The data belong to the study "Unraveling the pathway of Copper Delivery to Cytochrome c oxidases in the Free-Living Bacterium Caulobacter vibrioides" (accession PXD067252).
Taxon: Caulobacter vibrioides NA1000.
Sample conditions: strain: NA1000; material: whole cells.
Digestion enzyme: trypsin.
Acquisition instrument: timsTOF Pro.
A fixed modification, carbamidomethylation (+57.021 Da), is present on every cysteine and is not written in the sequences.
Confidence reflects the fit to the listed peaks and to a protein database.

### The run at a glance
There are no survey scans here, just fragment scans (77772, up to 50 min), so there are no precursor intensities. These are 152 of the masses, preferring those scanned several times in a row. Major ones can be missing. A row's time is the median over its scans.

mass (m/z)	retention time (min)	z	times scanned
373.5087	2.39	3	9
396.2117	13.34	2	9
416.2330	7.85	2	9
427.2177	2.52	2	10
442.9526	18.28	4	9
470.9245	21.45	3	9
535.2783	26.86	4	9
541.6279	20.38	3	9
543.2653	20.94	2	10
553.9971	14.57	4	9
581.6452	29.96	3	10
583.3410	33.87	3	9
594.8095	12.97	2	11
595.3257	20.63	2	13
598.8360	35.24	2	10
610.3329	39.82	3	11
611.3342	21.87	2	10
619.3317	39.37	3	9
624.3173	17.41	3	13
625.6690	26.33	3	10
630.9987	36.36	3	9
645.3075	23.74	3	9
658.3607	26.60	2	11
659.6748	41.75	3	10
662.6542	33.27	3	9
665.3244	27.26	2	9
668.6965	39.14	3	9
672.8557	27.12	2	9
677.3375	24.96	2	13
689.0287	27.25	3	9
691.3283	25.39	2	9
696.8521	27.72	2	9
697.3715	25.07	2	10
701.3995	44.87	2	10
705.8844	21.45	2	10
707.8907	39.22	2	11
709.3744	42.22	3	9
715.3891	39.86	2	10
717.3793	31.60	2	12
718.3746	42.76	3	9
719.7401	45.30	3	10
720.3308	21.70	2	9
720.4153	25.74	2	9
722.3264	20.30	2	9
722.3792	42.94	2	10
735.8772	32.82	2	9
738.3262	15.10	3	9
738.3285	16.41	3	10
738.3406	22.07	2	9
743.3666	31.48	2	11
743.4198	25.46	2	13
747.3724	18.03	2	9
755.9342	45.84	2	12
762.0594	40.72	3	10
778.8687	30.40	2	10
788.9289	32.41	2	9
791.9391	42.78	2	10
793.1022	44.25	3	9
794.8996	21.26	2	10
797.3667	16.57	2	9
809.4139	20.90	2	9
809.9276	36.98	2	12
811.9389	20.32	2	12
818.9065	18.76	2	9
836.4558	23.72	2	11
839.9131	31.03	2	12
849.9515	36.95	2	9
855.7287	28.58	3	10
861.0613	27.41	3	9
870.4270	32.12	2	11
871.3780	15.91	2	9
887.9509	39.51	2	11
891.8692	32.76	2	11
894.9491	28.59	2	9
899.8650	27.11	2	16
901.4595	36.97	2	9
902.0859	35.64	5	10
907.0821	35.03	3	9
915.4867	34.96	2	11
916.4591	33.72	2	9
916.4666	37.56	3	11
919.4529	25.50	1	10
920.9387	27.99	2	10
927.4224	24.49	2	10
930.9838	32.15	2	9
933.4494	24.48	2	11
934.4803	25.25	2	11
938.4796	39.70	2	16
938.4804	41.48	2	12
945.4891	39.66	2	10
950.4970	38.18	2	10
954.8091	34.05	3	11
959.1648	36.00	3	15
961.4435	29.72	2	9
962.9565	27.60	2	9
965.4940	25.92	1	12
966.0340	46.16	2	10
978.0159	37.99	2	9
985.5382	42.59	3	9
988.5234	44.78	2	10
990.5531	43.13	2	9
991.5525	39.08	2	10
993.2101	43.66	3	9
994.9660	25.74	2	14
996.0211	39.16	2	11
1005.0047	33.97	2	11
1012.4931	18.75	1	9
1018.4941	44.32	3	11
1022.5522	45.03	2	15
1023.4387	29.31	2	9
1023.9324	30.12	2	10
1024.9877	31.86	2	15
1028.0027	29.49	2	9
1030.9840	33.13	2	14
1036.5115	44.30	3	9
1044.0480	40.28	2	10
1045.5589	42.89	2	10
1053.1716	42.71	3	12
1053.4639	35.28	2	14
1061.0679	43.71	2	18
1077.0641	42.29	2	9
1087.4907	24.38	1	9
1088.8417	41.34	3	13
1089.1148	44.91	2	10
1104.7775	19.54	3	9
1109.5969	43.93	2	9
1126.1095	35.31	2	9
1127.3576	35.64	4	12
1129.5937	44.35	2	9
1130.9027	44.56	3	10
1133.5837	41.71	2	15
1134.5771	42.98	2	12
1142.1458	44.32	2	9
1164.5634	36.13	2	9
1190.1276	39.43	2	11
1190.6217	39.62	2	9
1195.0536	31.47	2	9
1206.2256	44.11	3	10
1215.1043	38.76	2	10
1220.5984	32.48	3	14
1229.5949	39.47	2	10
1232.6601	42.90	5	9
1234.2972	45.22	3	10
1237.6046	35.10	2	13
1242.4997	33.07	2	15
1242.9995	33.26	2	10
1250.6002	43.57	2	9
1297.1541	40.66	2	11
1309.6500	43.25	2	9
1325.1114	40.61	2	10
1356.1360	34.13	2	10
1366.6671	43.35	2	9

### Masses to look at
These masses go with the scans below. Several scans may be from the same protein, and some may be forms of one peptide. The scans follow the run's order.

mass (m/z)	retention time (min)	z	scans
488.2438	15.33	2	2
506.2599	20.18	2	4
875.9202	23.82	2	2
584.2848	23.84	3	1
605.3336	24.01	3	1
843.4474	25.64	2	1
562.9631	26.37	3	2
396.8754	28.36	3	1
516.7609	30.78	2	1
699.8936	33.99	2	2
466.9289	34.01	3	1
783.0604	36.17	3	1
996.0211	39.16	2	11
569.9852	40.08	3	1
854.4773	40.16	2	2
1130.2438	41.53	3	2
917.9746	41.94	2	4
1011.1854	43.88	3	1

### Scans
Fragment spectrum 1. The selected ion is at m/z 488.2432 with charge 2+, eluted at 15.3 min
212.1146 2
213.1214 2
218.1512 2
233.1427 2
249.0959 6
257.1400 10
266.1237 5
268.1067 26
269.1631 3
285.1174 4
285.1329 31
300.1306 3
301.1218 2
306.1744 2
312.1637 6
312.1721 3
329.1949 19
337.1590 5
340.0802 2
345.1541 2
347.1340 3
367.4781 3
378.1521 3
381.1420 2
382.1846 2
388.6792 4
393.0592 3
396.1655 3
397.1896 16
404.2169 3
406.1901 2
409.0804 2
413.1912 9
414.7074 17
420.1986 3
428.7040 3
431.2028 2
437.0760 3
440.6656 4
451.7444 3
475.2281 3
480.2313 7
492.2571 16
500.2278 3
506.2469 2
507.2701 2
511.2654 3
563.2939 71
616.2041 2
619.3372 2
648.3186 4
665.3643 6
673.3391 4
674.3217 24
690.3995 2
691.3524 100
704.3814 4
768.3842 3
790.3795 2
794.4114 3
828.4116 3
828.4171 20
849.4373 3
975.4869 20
Fragment matches: a2 257.14, int. HQ 266.12, b2 285.13, y3-NH3 312.16, y3 329.19, b3-NH3 396.17, y7-NH3^2+ 406.19, b3 413.19, y7^2+ 414.71, y4-NH3 475.23, y4 492.26, int. HQAY 500.23, y5 563.29, y6-NH3 674.32, y6 691.35, y7 828.41
Proposed peptide: FHQAYPGR
Conf.: 99%
From: Uncharacterized isomerase CC_3221 (CC_3221, Q9A3I3)

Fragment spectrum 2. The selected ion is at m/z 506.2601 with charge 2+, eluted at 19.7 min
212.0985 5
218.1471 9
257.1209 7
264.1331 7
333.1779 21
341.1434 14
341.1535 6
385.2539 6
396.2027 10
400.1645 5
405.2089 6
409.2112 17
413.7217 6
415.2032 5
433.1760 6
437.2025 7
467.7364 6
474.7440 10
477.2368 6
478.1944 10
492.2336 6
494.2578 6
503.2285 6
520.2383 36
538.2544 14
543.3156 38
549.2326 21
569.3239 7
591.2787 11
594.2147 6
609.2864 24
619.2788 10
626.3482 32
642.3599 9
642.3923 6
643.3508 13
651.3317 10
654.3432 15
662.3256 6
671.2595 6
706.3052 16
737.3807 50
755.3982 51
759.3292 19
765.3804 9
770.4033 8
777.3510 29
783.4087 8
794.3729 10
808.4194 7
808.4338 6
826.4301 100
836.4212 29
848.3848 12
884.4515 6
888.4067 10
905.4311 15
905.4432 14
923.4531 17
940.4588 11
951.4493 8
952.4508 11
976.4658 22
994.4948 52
Fragment matches: -
Proposed peptide: unassigned

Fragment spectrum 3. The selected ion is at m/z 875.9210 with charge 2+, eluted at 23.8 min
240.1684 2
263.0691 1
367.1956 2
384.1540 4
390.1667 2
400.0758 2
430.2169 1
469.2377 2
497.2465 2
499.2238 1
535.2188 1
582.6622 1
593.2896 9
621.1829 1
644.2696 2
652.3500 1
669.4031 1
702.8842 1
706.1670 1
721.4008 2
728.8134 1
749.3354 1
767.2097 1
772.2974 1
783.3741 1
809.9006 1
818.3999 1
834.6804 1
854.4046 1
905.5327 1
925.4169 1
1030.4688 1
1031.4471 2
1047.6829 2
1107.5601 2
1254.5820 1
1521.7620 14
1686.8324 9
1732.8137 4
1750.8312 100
Fragment matches: y3 367.20, b4 384.15, int. PEY 390.17, y5 593.29, b6 644.27, y6 721.40, y15-NH3^2+ 809.90, y15^2+ 818.40, b10 1030.47, y10 1107.56, y11 1254.58, y14 1521.76, precursor 1750.83
Proposed peptide: DNPGIM(+15.99)TGEVKPEYGK
Conf.: 99%
From: K(+)-insensitive pyrophosphate-energized proton pump (hppA, Q9A8J0)

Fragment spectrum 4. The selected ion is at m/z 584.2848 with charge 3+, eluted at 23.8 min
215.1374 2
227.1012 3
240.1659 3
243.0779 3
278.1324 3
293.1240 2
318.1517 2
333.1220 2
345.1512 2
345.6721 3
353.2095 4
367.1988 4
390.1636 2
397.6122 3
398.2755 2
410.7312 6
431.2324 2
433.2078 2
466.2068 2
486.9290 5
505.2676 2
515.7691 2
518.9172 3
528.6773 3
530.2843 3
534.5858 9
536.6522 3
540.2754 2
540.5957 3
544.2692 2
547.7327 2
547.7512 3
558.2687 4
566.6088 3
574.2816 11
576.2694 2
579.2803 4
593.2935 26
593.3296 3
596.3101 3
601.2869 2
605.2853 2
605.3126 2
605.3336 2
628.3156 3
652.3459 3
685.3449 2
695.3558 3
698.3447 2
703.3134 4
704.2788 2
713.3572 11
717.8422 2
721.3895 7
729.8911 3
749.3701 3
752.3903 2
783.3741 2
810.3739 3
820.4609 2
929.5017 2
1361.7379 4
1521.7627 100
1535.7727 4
Same neutral mass as scan 3, in a different charge state and at about the same time. The peaks in common include scan 3's y3, y5, y6 and y14.
Fragment matches: int. PE 227.10, int. GIM(+15.99) 318.15, y3 367.20, int. PEY 390.16, y7^2+ 410.73, y5-NH3 576.27, y5 593.29, y6 721.39, y7 820.46, y14 1521.76
Proposed peptide: DNPGIM(+15.99)TGEVKPEYGK
Conf.: 90%
From: K(+)-insensitive pyrophosphate-energized proton pump (hppA, Q9A8J0)

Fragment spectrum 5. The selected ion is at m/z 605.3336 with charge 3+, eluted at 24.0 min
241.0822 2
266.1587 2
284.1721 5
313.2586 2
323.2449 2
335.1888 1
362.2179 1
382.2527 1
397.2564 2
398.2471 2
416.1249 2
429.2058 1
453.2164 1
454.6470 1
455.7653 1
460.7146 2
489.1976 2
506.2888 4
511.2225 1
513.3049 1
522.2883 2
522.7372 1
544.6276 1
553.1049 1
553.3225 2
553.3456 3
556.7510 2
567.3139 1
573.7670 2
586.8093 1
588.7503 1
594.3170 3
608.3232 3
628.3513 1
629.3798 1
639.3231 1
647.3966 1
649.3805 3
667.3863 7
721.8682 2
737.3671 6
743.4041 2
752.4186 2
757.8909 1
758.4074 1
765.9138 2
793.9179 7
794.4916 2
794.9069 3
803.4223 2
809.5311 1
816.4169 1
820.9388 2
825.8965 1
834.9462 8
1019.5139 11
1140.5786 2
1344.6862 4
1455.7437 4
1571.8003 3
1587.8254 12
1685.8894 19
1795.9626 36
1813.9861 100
Fragment matches: y2 284.17, a3 313.26, b3-H2O 323.24, y3 397.26, y7^2+ 398.25, y8^2+ 455.77, y9^2+ 506.29, y5 553.35, y11^2+ 608.32, b6-NH3 639.32, y6 667.39, y13^2+ 737.37, b14^2+ 765.91, y14^2+ 793.92, b7 803.42, y15-NH3^2+ 834.95, b9 1019.51, y12 1344.69, y13-H2O 1455.74, y15 1685.89, precursor 1813.99
Proposed peptide: KVIEEGFTDKNGVLHK
Conf.: 99%
From: K(+)-insensitive pyrophosphate-energized proton pump (hppA, Q9A8J0)

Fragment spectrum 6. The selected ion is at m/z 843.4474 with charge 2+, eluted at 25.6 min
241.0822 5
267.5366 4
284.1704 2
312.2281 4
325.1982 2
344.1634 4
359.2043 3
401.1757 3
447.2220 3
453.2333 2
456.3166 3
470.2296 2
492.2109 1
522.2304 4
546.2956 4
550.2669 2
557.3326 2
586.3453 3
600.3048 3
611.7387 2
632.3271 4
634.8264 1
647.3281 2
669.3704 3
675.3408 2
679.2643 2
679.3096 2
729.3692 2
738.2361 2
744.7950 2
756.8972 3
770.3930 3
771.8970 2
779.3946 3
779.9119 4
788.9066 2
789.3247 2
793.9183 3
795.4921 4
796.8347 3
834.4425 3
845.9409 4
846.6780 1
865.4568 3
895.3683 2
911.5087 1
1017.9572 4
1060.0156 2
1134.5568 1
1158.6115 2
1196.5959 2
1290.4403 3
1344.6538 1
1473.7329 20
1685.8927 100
Fragment matches: y2 284.17, b4-H2O 453.23, b6 675.34, b14^2+ 770.39, y14^2+ 793.92, y7 795.49, precursor-H2O^2+ 834.44, y10 1158.61, y13 1473.73, precursor 1685.89
Proposed peptide: VIEEGFTDKNGVLHK
Conf.: 99%
From: K(+)-insensitive pyrophosphate-energized proton pump (hppA, Q9A8J0)

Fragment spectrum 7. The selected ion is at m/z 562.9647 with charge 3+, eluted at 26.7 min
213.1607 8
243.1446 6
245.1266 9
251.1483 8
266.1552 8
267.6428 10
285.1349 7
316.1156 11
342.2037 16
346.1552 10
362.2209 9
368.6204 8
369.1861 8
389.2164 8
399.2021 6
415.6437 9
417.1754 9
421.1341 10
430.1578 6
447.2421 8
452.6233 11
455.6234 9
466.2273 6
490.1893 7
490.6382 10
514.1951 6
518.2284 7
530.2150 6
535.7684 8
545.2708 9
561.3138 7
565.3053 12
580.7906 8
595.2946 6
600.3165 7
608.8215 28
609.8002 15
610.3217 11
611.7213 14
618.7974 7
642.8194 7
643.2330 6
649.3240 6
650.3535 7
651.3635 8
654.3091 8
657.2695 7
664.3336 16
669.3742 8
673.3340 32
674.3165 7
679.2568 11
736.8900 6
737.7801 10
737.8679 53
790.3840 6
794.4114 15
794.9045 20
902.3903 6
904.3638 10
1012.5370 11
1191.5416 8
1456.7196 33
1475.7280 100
Fragment matches: b2 213.16, int. EEG 316.12, b3 342.20, y8-H2O^2+ 447.24, y11-NH3^2+ 600.32, y11^2+ 608.82, y12-H2O^2+ 664.33, y12^2+ 673.33, y13^2+ 737.87, y14^2+ 794.41, y9 1012.54, b11 1191.54, y13-H2O 1456.72
Proposed peptide: VIEEGFTDKN(+0.98)GVLHK
Conf.: 60%
Could also be: other - 40%
From: K(+)-insensitive pyrophosphate-energized proton pump (hppA, Q9A8J0), if the peptide is right

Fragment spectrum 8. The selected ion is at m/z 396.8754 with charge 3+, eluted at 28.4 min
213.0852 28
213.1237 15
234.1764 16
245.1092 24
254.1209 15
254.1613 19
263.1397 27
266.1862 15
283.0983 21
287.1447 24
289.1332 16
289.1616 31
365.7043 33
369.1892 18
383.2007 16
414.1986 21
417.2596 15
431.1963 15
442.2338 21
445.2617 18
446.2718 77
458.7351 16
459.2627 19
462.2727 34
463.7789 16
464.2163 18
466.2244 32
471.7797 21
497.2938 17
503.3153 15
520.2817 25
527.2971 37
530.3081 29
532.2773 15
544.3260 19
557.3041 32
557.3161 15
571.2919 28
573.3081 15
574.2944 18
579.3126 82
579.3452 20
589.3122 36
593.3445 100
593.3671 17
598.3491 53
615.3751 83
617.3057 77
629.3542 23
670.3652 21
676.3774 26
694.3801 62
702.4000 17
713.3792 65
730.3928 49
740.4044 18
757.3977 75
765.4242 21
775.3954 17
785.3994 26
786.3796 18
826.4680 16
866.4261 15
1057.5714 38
Fragment matches: y6^2+ 365.70, y3 445.26, y8^2+ 471.78, y9-H2O^2+ 520.28, y4-NH3 527.30, y4 544.33, y5-NH3 598.35, y5 615.38, y6-NH3 713.38, y6 730.39, y7-NH3 826.47, y9 1057.57
Proposed peptide: MDVIDAVNRR
Conf.: 98%
From: FMN-binding nitroreductase family enzyme (CCNA_00327, A0A0H3C5M4)

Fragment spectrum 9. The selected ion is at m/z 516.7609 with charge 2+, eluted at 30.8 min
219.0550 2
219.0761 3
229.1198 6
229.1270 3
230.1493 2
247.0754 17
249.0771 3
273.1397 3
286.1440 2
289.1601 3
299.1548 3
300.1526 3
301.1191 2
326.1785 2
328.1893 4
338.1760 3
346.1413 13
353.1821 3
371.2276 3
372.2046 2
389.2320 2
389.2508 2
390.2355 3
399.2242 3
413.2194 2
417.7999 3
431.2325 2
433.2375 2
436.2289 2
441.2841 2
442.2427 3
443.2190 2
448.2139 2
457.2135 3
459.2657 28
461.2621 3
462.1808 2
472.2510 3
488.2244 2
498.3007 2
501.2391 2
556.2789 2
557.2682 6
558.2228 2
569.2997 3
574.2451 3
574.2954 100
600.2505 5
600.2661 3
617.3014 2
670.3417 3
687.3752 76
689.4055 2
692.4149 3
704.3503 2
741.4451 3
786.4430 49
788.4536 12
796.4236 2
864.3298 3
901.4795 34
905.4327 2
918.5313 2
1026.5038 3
Fragment matches: a2 219.08, b2 247.08, y2 289.16, int. IDA 300.15, b3 346.14, int. VIDA 399.22, y4-NH3 442.24, y4 459.27, y5-H2O 556.28, y5-NH3 557.27, y5 574.30, y6-NH3 670.34, y6 687.38, y7 786.44
Proposed peptide: MDVIDAVNR
Conf.: 99%
From: FMN-binding nitroreductase family enzyme (CCNA_00327, A0A0H3C5M4)

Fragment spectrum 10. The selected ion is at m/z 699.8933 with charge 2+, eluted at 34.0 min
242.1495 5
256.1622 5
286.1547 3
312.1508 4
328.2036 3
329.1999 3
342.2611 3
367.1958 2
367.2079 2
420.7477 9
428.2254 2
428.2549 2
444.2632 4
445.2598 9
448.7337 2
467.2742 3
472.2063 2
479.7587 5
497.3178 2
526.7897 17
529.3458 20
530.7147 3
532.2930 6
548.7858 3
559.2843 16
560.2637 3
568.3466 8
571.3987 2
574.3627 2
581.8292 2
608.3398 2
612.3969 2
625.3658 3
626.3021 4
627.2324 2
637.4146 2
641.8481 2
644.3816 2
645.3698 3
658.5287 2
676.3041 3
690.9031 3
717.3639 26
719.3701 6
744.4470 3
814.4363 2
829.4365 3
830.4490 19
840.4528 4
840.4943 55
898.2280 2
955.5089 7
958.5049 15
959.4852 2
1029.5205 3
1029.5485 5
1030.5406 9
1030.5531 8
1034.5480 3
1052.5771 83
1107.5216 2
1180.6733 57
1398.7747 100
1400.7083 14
Fragment matches: int. AGL 242.15, b3-H2O 329.20, y8^2+ 420.75, b4 444.26, y10^2+ 526.79, y5 529.35, b5 559.28, y11-H2O^2+ 581.83, y6 644.38, y8 840.49, y9 955.51, y10-H2O 1034.55, y10 1052.58, y11 1180.67, precursor 1398.77
Proposed peptide: AFKPDPVDAGLIR
Conf.: 99%
From: FMN-binding nitroreductase family enzyme (CCNA_00327, A0A0H3C5M4)
Further peaks fit a co-eluting peptide: ALALAQLGQSQAAR, charge 2, m/z 699.40; its peaks: b6 568.35, y7 717.36, y8 830.45, y9 958.50, y10 1029.55

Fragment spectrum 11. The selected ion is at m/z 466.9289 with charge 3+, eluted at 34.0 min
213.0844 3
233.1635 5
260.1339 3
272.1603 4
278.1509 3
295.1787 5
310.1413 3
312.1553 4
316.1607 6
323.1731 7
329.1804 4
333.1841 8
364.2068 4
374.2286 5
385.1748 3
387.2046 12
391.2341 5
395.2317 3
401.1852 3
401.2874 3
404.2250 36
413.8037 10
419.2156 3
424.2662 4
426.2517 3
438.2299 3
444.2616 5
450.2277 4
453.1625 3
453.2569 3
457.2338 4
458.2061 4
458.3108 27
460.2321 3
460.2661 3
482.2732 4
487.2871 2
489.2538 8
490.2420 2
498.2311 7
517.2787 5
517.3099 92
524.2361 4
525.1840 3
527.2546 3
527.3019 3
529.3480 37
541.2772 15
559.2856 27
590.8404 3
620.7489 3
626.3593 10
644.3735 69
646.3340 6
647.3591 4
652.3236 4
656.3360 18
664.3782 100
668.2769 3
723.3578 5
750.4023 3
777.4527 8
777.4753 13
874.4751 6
The same neutral mass as scan 10, at another charge and at about the same time. The peaks in common include that scan's b4, b5, y5 and y6.
Fragment matches: int. PDP 310.14, int. DPV 312.16, y3 401.29, b4-H2O 426.25, b4 444.26, y4 458.31, int. PDPVD 524.24, y5 529.35, b5-H2O 541.28, b5 559.29, y11^2+ 590.84, y6-H2O 626.36, y6 644.37, b6 656.34, y12^2+ 664.38
Proposed peptide: AFKPDPVDAGLIR
Conf.: 99%
From: FMN-binding nitroreductase family enzyme (CCNA_00327, A0A0H3C5M4)

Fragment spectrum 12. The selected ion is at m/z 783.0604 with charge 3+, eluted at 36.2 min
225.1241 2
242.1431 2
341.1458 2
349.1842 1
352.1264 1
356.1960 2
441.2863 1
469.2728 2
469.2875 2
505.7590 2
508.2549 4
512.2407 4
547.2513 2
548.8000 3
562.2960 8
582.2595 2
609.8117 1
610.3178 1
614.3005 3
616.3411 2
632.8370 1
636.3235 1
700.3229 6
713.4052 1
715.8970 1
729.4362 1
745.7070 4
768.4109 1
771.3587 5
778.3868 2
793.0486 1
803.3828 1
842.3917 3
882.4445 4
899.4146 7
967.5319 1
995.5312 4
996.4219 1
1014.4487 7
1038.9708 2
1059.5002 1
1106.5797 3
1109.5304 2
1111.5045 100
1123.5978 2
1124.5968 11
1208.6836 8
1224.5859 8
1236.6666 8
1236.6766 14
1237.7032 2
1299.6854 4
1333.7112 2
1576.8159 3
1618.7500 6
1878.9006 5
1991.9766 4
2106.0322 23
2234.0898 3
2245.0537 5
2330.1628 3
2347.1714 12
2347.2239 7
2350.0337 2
Fragment matches: b2-NH3 225.12, int. PN(+0.98)GA 341.15, y3 349.18, b3 356.20, b4 469.27, int. IHQE 508.25, y4 512.24, y11-H2O^2+ 547.25, b9^2+ 562.30, b10-NH3^2+ 610.32, b5 616.34, y6 700.32, b6 729.44, y7 771.36, y8 842.39, y9 899.41, y10-H2O 996.42, y10 1014.45, b9-NH3 1106.58, y11 1111.50, b9 1123.60, a10 1208.68, y12 1224.59, b10 1236.68, b11 1333.71, b14 1576.82, y15 1618.75, y17 1878.90, y18 1991.98, y19 2106.03, y20 2234.09, precursor 2347.17
Proposed peptide: IQNLFIHQELPN(+0.98)GAASTYSSR
Conf.: 98%
From: YjgP/YjgQ family membrane permease (CCNA_01762, A0A0H3C867)

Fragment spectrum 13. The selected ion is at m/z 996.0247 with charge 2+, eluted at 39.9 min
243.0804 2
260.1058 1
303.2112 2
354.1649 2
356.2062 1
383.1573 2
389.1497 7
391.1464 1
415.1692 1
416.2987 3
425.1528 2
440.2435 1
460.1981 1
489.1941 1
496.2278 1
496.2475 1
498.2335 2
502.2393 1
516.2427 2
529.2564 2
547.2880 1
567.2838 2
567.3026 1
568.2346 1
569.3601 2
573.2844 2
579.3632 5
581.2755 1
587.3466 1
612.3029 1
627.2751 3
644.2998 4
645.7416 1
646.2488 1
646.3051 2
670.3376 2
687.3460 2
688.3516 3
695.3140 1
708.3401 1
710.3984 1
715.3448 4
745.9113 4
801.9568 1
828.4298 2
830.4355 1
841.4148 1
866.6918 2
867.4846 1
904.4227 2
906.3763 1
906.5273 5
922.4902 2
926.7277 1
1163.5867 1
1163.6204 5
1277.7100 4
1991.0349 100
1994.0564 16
Fragment matches: b2-NH3 243.08, b2 260.11, y2 303.21, b3 389.15, y3 416.30, b4 502.24, y4 579.36, b6-NH3 627.28, b6 644.30, a7 687.35, b7 715.34, y15^2+ 801.96, b8 828.43, y8 906.53, y10 1163.62, precursor 1991.03
Proposed peptide: MQEIAAAIQEGAQAYLKR
Conf.: 99%
From: K(+)-insensitive pyrophosphate-energized proton pump (hppA, Q9A8J0)

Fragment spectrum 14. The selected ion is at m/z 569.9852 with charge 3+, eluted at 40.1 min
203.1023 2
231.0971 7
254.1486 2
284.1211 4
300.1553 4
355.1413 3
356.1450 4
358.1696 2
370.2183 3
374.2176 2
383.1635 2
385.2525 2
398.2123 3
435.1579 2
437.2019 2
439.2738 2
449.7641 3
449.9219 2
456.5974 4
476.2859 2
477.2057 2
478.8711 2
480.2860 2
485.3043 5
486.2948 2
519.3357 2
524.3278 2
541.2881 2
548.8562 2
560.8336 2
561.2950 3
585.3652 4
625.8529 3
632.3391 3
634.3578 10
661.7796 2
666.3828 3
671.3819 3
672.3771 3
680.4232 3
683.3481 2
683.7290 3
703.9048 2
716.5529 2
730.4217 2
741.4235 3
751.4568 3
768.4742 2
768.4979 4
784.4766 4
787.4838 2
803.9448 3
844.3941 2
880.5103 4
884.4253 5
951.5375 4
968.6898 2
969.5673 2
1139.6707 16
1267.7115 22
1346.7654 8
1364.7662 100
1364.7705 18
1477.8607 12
Fragment matches: a2 203.10, b2 231.10, int. PEG 284.12, int. EGL 300.16, y11-H2O^2+ 560.83, y12-NH3^2+ 625.85, y12^2+ 634.36, y6-NH3 680.42, y14-H2O^2+ 730.42, y7-NH3 751.46, y7 768.47, y15^2+ 803.94, y8-NH3 880.51, y9-NH3 951.54, y12 1267.71, y13-H2O 1346.77, y13 1364.77, y14 1477.86
Proposed peptide: TEIPEGLAEALGVRPR
Conf.: 90%
From: Uncharacterized isomerase CC_3221 (CC_3221, Q9A3I3)

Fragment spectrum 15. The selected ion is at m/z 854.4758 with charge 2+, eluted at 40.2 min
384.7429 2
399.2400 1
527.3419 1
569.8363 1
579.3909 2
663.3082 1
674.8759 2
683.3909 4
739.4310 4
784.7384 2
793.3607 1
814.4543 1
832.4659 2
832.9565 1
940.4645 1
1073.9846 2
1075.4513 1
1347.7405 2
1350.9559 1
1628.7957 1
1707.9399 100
Fragment matches: y4 527.34, y11^2+ 569.84, y14^2+ 739.43, b9 940.46, y13-NH3 1347.74, precursor 1707.94
Proposed peptide: TEIPEGLAEALGVRPR
Conf.: 90%
From: Uncharacterized isomerase CC_3221 (CC_3221, Q9A3I3)

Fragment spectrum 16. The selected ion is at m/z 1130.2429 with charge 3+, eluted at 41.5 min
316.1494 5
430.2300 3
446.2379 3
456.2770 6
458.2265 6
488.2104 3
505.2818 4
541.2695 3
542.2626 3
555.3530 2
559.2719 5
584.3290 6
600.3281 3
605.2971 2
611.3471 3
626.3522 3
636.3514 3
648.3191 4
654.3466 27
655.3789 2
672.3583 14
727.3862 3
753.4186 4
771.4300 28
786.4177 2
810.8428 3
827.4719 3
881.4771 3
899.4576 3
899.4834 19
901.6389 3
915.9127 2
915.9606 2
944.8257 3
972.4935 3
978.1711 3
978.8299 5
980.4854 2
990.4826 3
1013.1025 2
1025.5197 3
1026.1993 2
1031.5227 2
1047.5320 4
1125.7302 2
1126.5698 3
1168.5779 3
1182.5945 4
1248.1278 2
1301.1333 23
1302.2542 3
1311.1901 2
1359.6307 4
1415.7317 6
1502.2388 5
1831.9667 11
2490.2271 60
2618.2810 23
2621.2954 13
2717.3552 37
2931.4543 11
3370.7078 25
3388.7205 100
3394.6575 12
Fragment matches: b3 316.15, a5 430.23, b5 458.23, b6-H2O 541.27, b6 559.27, y10^2+ 605.30, b7-H2O 654.35, b7 672.36, b8-H2O 753.42, b8 771.43, b9-H2O 881.48, b9 899.48, y17^2+ 915.96, y18^2+ 980.49, y21^2+ 1168.58, y24-NH3^2+ 1301.13, y26^2+ 1415.73, y23 2490.23, y24 2618.28, y25 2717.36, y27 2931.45, precursor 3388.72
Proposed peptide: TDVAATLVQPGQFTEPGPGLTVYAQSIDRDNK
Conf.: 90%
From: YjgP/YjgQ family membrane permease (CCNA_01762, A0A0H3C867)

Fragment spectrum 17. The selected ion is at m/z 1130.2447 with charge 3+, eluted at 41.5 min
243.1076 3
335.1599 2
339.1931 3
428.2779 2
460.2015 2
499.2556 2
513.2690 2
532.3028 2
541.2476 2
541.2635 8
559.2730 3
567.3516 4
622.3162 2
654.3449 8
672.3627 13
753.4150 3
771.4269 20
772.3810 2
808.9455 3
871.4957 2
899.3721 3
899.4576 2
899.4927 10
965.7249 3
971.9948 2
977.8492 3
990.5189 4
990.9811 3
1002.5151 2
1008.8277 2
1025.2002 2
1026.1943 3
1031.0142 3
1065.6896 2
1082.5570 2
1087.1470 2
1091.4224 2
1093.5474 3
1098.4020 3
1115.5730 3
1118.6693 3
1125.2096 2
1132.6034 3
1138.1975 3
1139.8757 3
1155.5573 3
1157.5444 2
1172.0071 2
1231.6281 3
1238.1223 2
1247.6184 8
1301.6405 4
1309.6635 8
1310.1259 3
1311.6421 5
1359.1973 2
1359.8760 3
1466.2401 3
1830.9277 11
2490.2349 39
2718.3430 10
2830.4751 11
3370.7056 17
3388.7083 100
Same precursor as scan 16 and at about the same time. Recurring here: that scan's b6, b7, b8, b9 and y23.
Fragment matches: b6-H2O 541.26, b6 559.27, b7-H2O 654.34, b7 672.36, b8-H2O 753.42, b8 771.43, a9 871.50, b9 899.49, y18-NH3^2+ 971.99, y29^3+ 1025.20, y19^2+ 1031.01, y24^2+ 1309.66, b13-NH3 1311.64, y25^2+ 1359.20, y27^2+ 1466.24, y17 1830.93, y23 2490.23, y26 2830.48, precursor 3388.71
Proposed peptide: TDVAATLVQPGQFTEPGPGLTVYAQSIDRDNK
Conf.: 60%
Could also be: other - 40%
From: YjgP/YjgQ family membrane permease (CCNA_01762, A0A0H3C867), if the peptide is right

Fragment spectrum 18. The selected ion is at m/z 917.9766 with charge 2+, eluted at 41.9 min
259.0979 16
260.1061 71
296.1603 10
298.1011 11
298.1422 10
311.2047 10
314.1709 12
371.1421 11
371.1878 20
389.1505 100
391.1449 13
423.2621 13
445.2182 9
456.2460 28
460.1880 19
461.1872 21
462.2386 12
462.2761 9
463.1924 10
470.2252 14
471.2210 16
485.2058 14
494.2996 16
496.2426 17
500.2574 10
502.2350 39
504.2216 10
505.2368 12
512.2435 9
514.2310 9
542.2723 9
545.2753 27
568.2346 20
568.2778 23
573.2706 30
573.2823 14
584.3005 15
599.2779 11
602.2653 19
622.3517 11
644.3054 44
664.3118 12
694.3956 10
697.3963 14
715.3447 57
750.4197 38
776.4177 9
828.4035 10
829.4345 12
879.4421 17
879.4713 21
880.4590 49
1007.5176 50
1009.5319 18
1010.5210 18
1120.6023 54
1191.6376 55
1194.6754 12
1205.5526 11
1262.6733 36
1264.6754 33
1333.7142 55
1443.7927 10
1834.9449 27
Relative to scan 13, this peptide measures about 156.10 Da lighter. The peaks in common include that scan's b2, b3, b4, b6 and b7. Moved by the same mass: scan 13's y4 to 423.26 (y3 here), y8 to 750.42 (y7 here), y10 to 1007.52 (y9 here).
Fragment matches: b2 260.11, int. EIA-H2O 296.16, int. EIA 314.17, b3-H2O 371.14, b3 389.15, y3 423.26, b4-NH3 485.21, y4 494.30, b4 502.24, a5 545.28, b5 573.27, y5 622.35, b6 644.31, b7 715.34, y7 750.42, y8 879.47, y9 1007.52, y10 1120.60, y11 1191.64, y12 1262.67, y13 1333.71, precursor 1834.94
Proposed peptide: MQEIAAAIQEGAQAYLK
Conf.: 99%
From: K(+)-insensitive pyrophosphate-energized proton pump (hppA, Q9A8J0)

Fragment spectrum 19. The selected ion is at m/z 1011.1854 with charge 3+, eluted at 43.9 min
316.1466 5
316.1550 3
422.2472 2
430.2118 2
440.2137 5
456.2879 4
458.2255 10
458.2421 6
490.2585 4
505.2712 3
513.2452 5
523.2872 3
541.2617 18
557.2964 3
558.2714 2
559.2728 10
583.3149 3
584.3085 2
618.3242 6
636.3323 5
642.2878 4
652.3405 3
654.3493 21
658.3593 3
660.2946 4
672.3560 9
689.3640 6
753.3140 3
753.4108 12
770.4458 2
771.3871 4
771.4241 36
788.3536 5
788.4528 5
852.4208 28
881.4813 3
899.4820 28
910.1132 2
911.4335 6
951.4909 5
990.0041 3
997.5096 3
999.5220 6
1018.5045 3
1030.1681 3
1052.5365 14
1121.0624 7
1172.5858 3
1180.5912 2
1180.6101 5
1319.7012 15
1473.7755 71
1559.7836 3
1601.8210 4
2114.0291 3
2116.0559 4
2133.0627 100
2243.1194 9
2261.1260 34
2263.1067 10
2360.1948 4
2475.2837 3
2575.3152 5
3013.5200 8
Relative to scan 16, this peptide measures about 357.17 Da lighter. Recurring here: scan 16's b3, b5, b6, b7, b8 and b9. Moved by the same mass, divided by the ion's charge: that scan's y21^2+ to 990.00 (y18^2+ here), y23 to 2133.06 (y20 here), y24 to 2261.13 (y21 here), y25 to 2360.19 (y22 here).
Fragment matches: b3 316.15, int. PGQF 430.21, b5-H2O 440.21, b5 458.23, y4 490.26, int. PGPGLT 523.29, b6-H2O 541.26, b6 559.27, y10^2+ 583.31, y5 618.32, b7-H2O 654.35, int. PGQFTE 660.29, b7 672.36, y6 689.36, b8-H2O 753.41, b8 771.42, y7 852.42, b9-H2O 881.48, b9 899.48, y8 951.49, y18^2+ 990.00, y19^2+ 1018.50, y9 1052.54, y22^2+ 1180.59, y12 1319.70, y14 1473.78, y20-NH3 2116.06, y20 2133.06, y21-H2O 2243.12, y21 2261.13, y22 2360.19
Proposed peptide: TDVAATLVQPGQFTEPGPGLTVYAQSIDR
Conf.: 99%
From: YjgP/YjgQ family membrane permease (CCNA_01762, A0A0H3C867)

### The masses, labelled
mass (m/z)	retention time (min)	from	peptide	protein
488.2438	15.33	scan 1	FHQAYPGR	CC_3221
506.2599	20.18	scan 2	not assigned	-
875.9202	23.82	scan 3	DNPGIM(+15.99)TGEVKPEYGK	hppA
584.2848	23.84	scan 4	DNPGIM(+15.99)TGEVKPEYGK	hppA
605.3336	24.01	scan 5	KVIEEGFTDKNGVLHK	hppA
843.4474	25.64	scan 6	VIEEGFTDKNGVLHK	hppA
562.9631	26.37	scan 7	VIEEGFTDKN(+0.98)GVLHK (uncertain)	hppA, if the peptide is right
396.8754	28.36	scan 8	MDVIDAVNRR	FMN-binding nitroreductase family enzyme (A0A0H3C5M4)
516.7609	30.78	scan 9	MDVIDAVNR	FMN-binding nitroreductase family enzyme (A0A0H3C5M4)
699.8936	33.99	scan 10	AFKPDPVDAGLIR	FMN-binding nitroreductase family enzyme (A0A0H3C5M4)
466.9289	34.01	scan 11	AFKPDPVDAGLIR	FMN-binding nitroreductase family enzyme (A0A0H3C5M4)
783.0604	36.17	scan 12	IQNLFIHQELPN(+0.98)GAASTYSSR	YjgP/YjgQ family membrane permease (A0A0H3C867)
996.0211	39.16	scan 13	MQEIAAAIQEGAQAYLKR	hppA
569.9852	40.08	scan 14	TEIPEGLAEALGVRPR	CC_3221
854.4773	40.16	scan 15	TEIPEGLAEALGVRPR	CC_3221
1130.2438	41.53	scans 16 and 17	TDVAATLVQPGQFTEPGPGLTVYAQSIDRDNK	YjgP/YjgQ family membrane permease (A0A0H3C867)
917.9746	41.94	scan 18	MQEIAAAIQEGAQAYLK	hppA
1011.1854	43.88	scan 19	TDVAATLVQPGQFTEPGPGLTVYAQSIDR	YjgP/YjgQ family membrane permease (A0A0H3C867)

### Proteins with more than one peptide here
- Scans 1, 14 and 15: 2 peptides of Uncharacterized isomerase CC_3221 (CC_3221, Q9A3I3). These scans cover residues 124-139 and 234-241 of its 275 residues.
- Scans 3, 4, 5, 6, 13 and 18: 5 peptides of K(+)-insensitive pyrophosphate-energized proton pump (hppA, Q9A8J0). These scans cover residues 36-53, 559-574 and 648-663 of its 712 residues. Scan 7 may belong here too.
- Scans 8, 9, 10 and 11: 3 peptides of FMN-binding nitroreductase family enzyme (CCNA_00327, A0A0H3C5M4). These scans cover residues 1-10 and 15-27 of its 220 residues.
- Scans 12, 16 and 19: 3 peptides of YjgP/YjgQ family membrane permease (CCNA_01762, A0A0H3C867). These scans cover residues 138-190 of its 379 residues. Scan 17 may belong here too.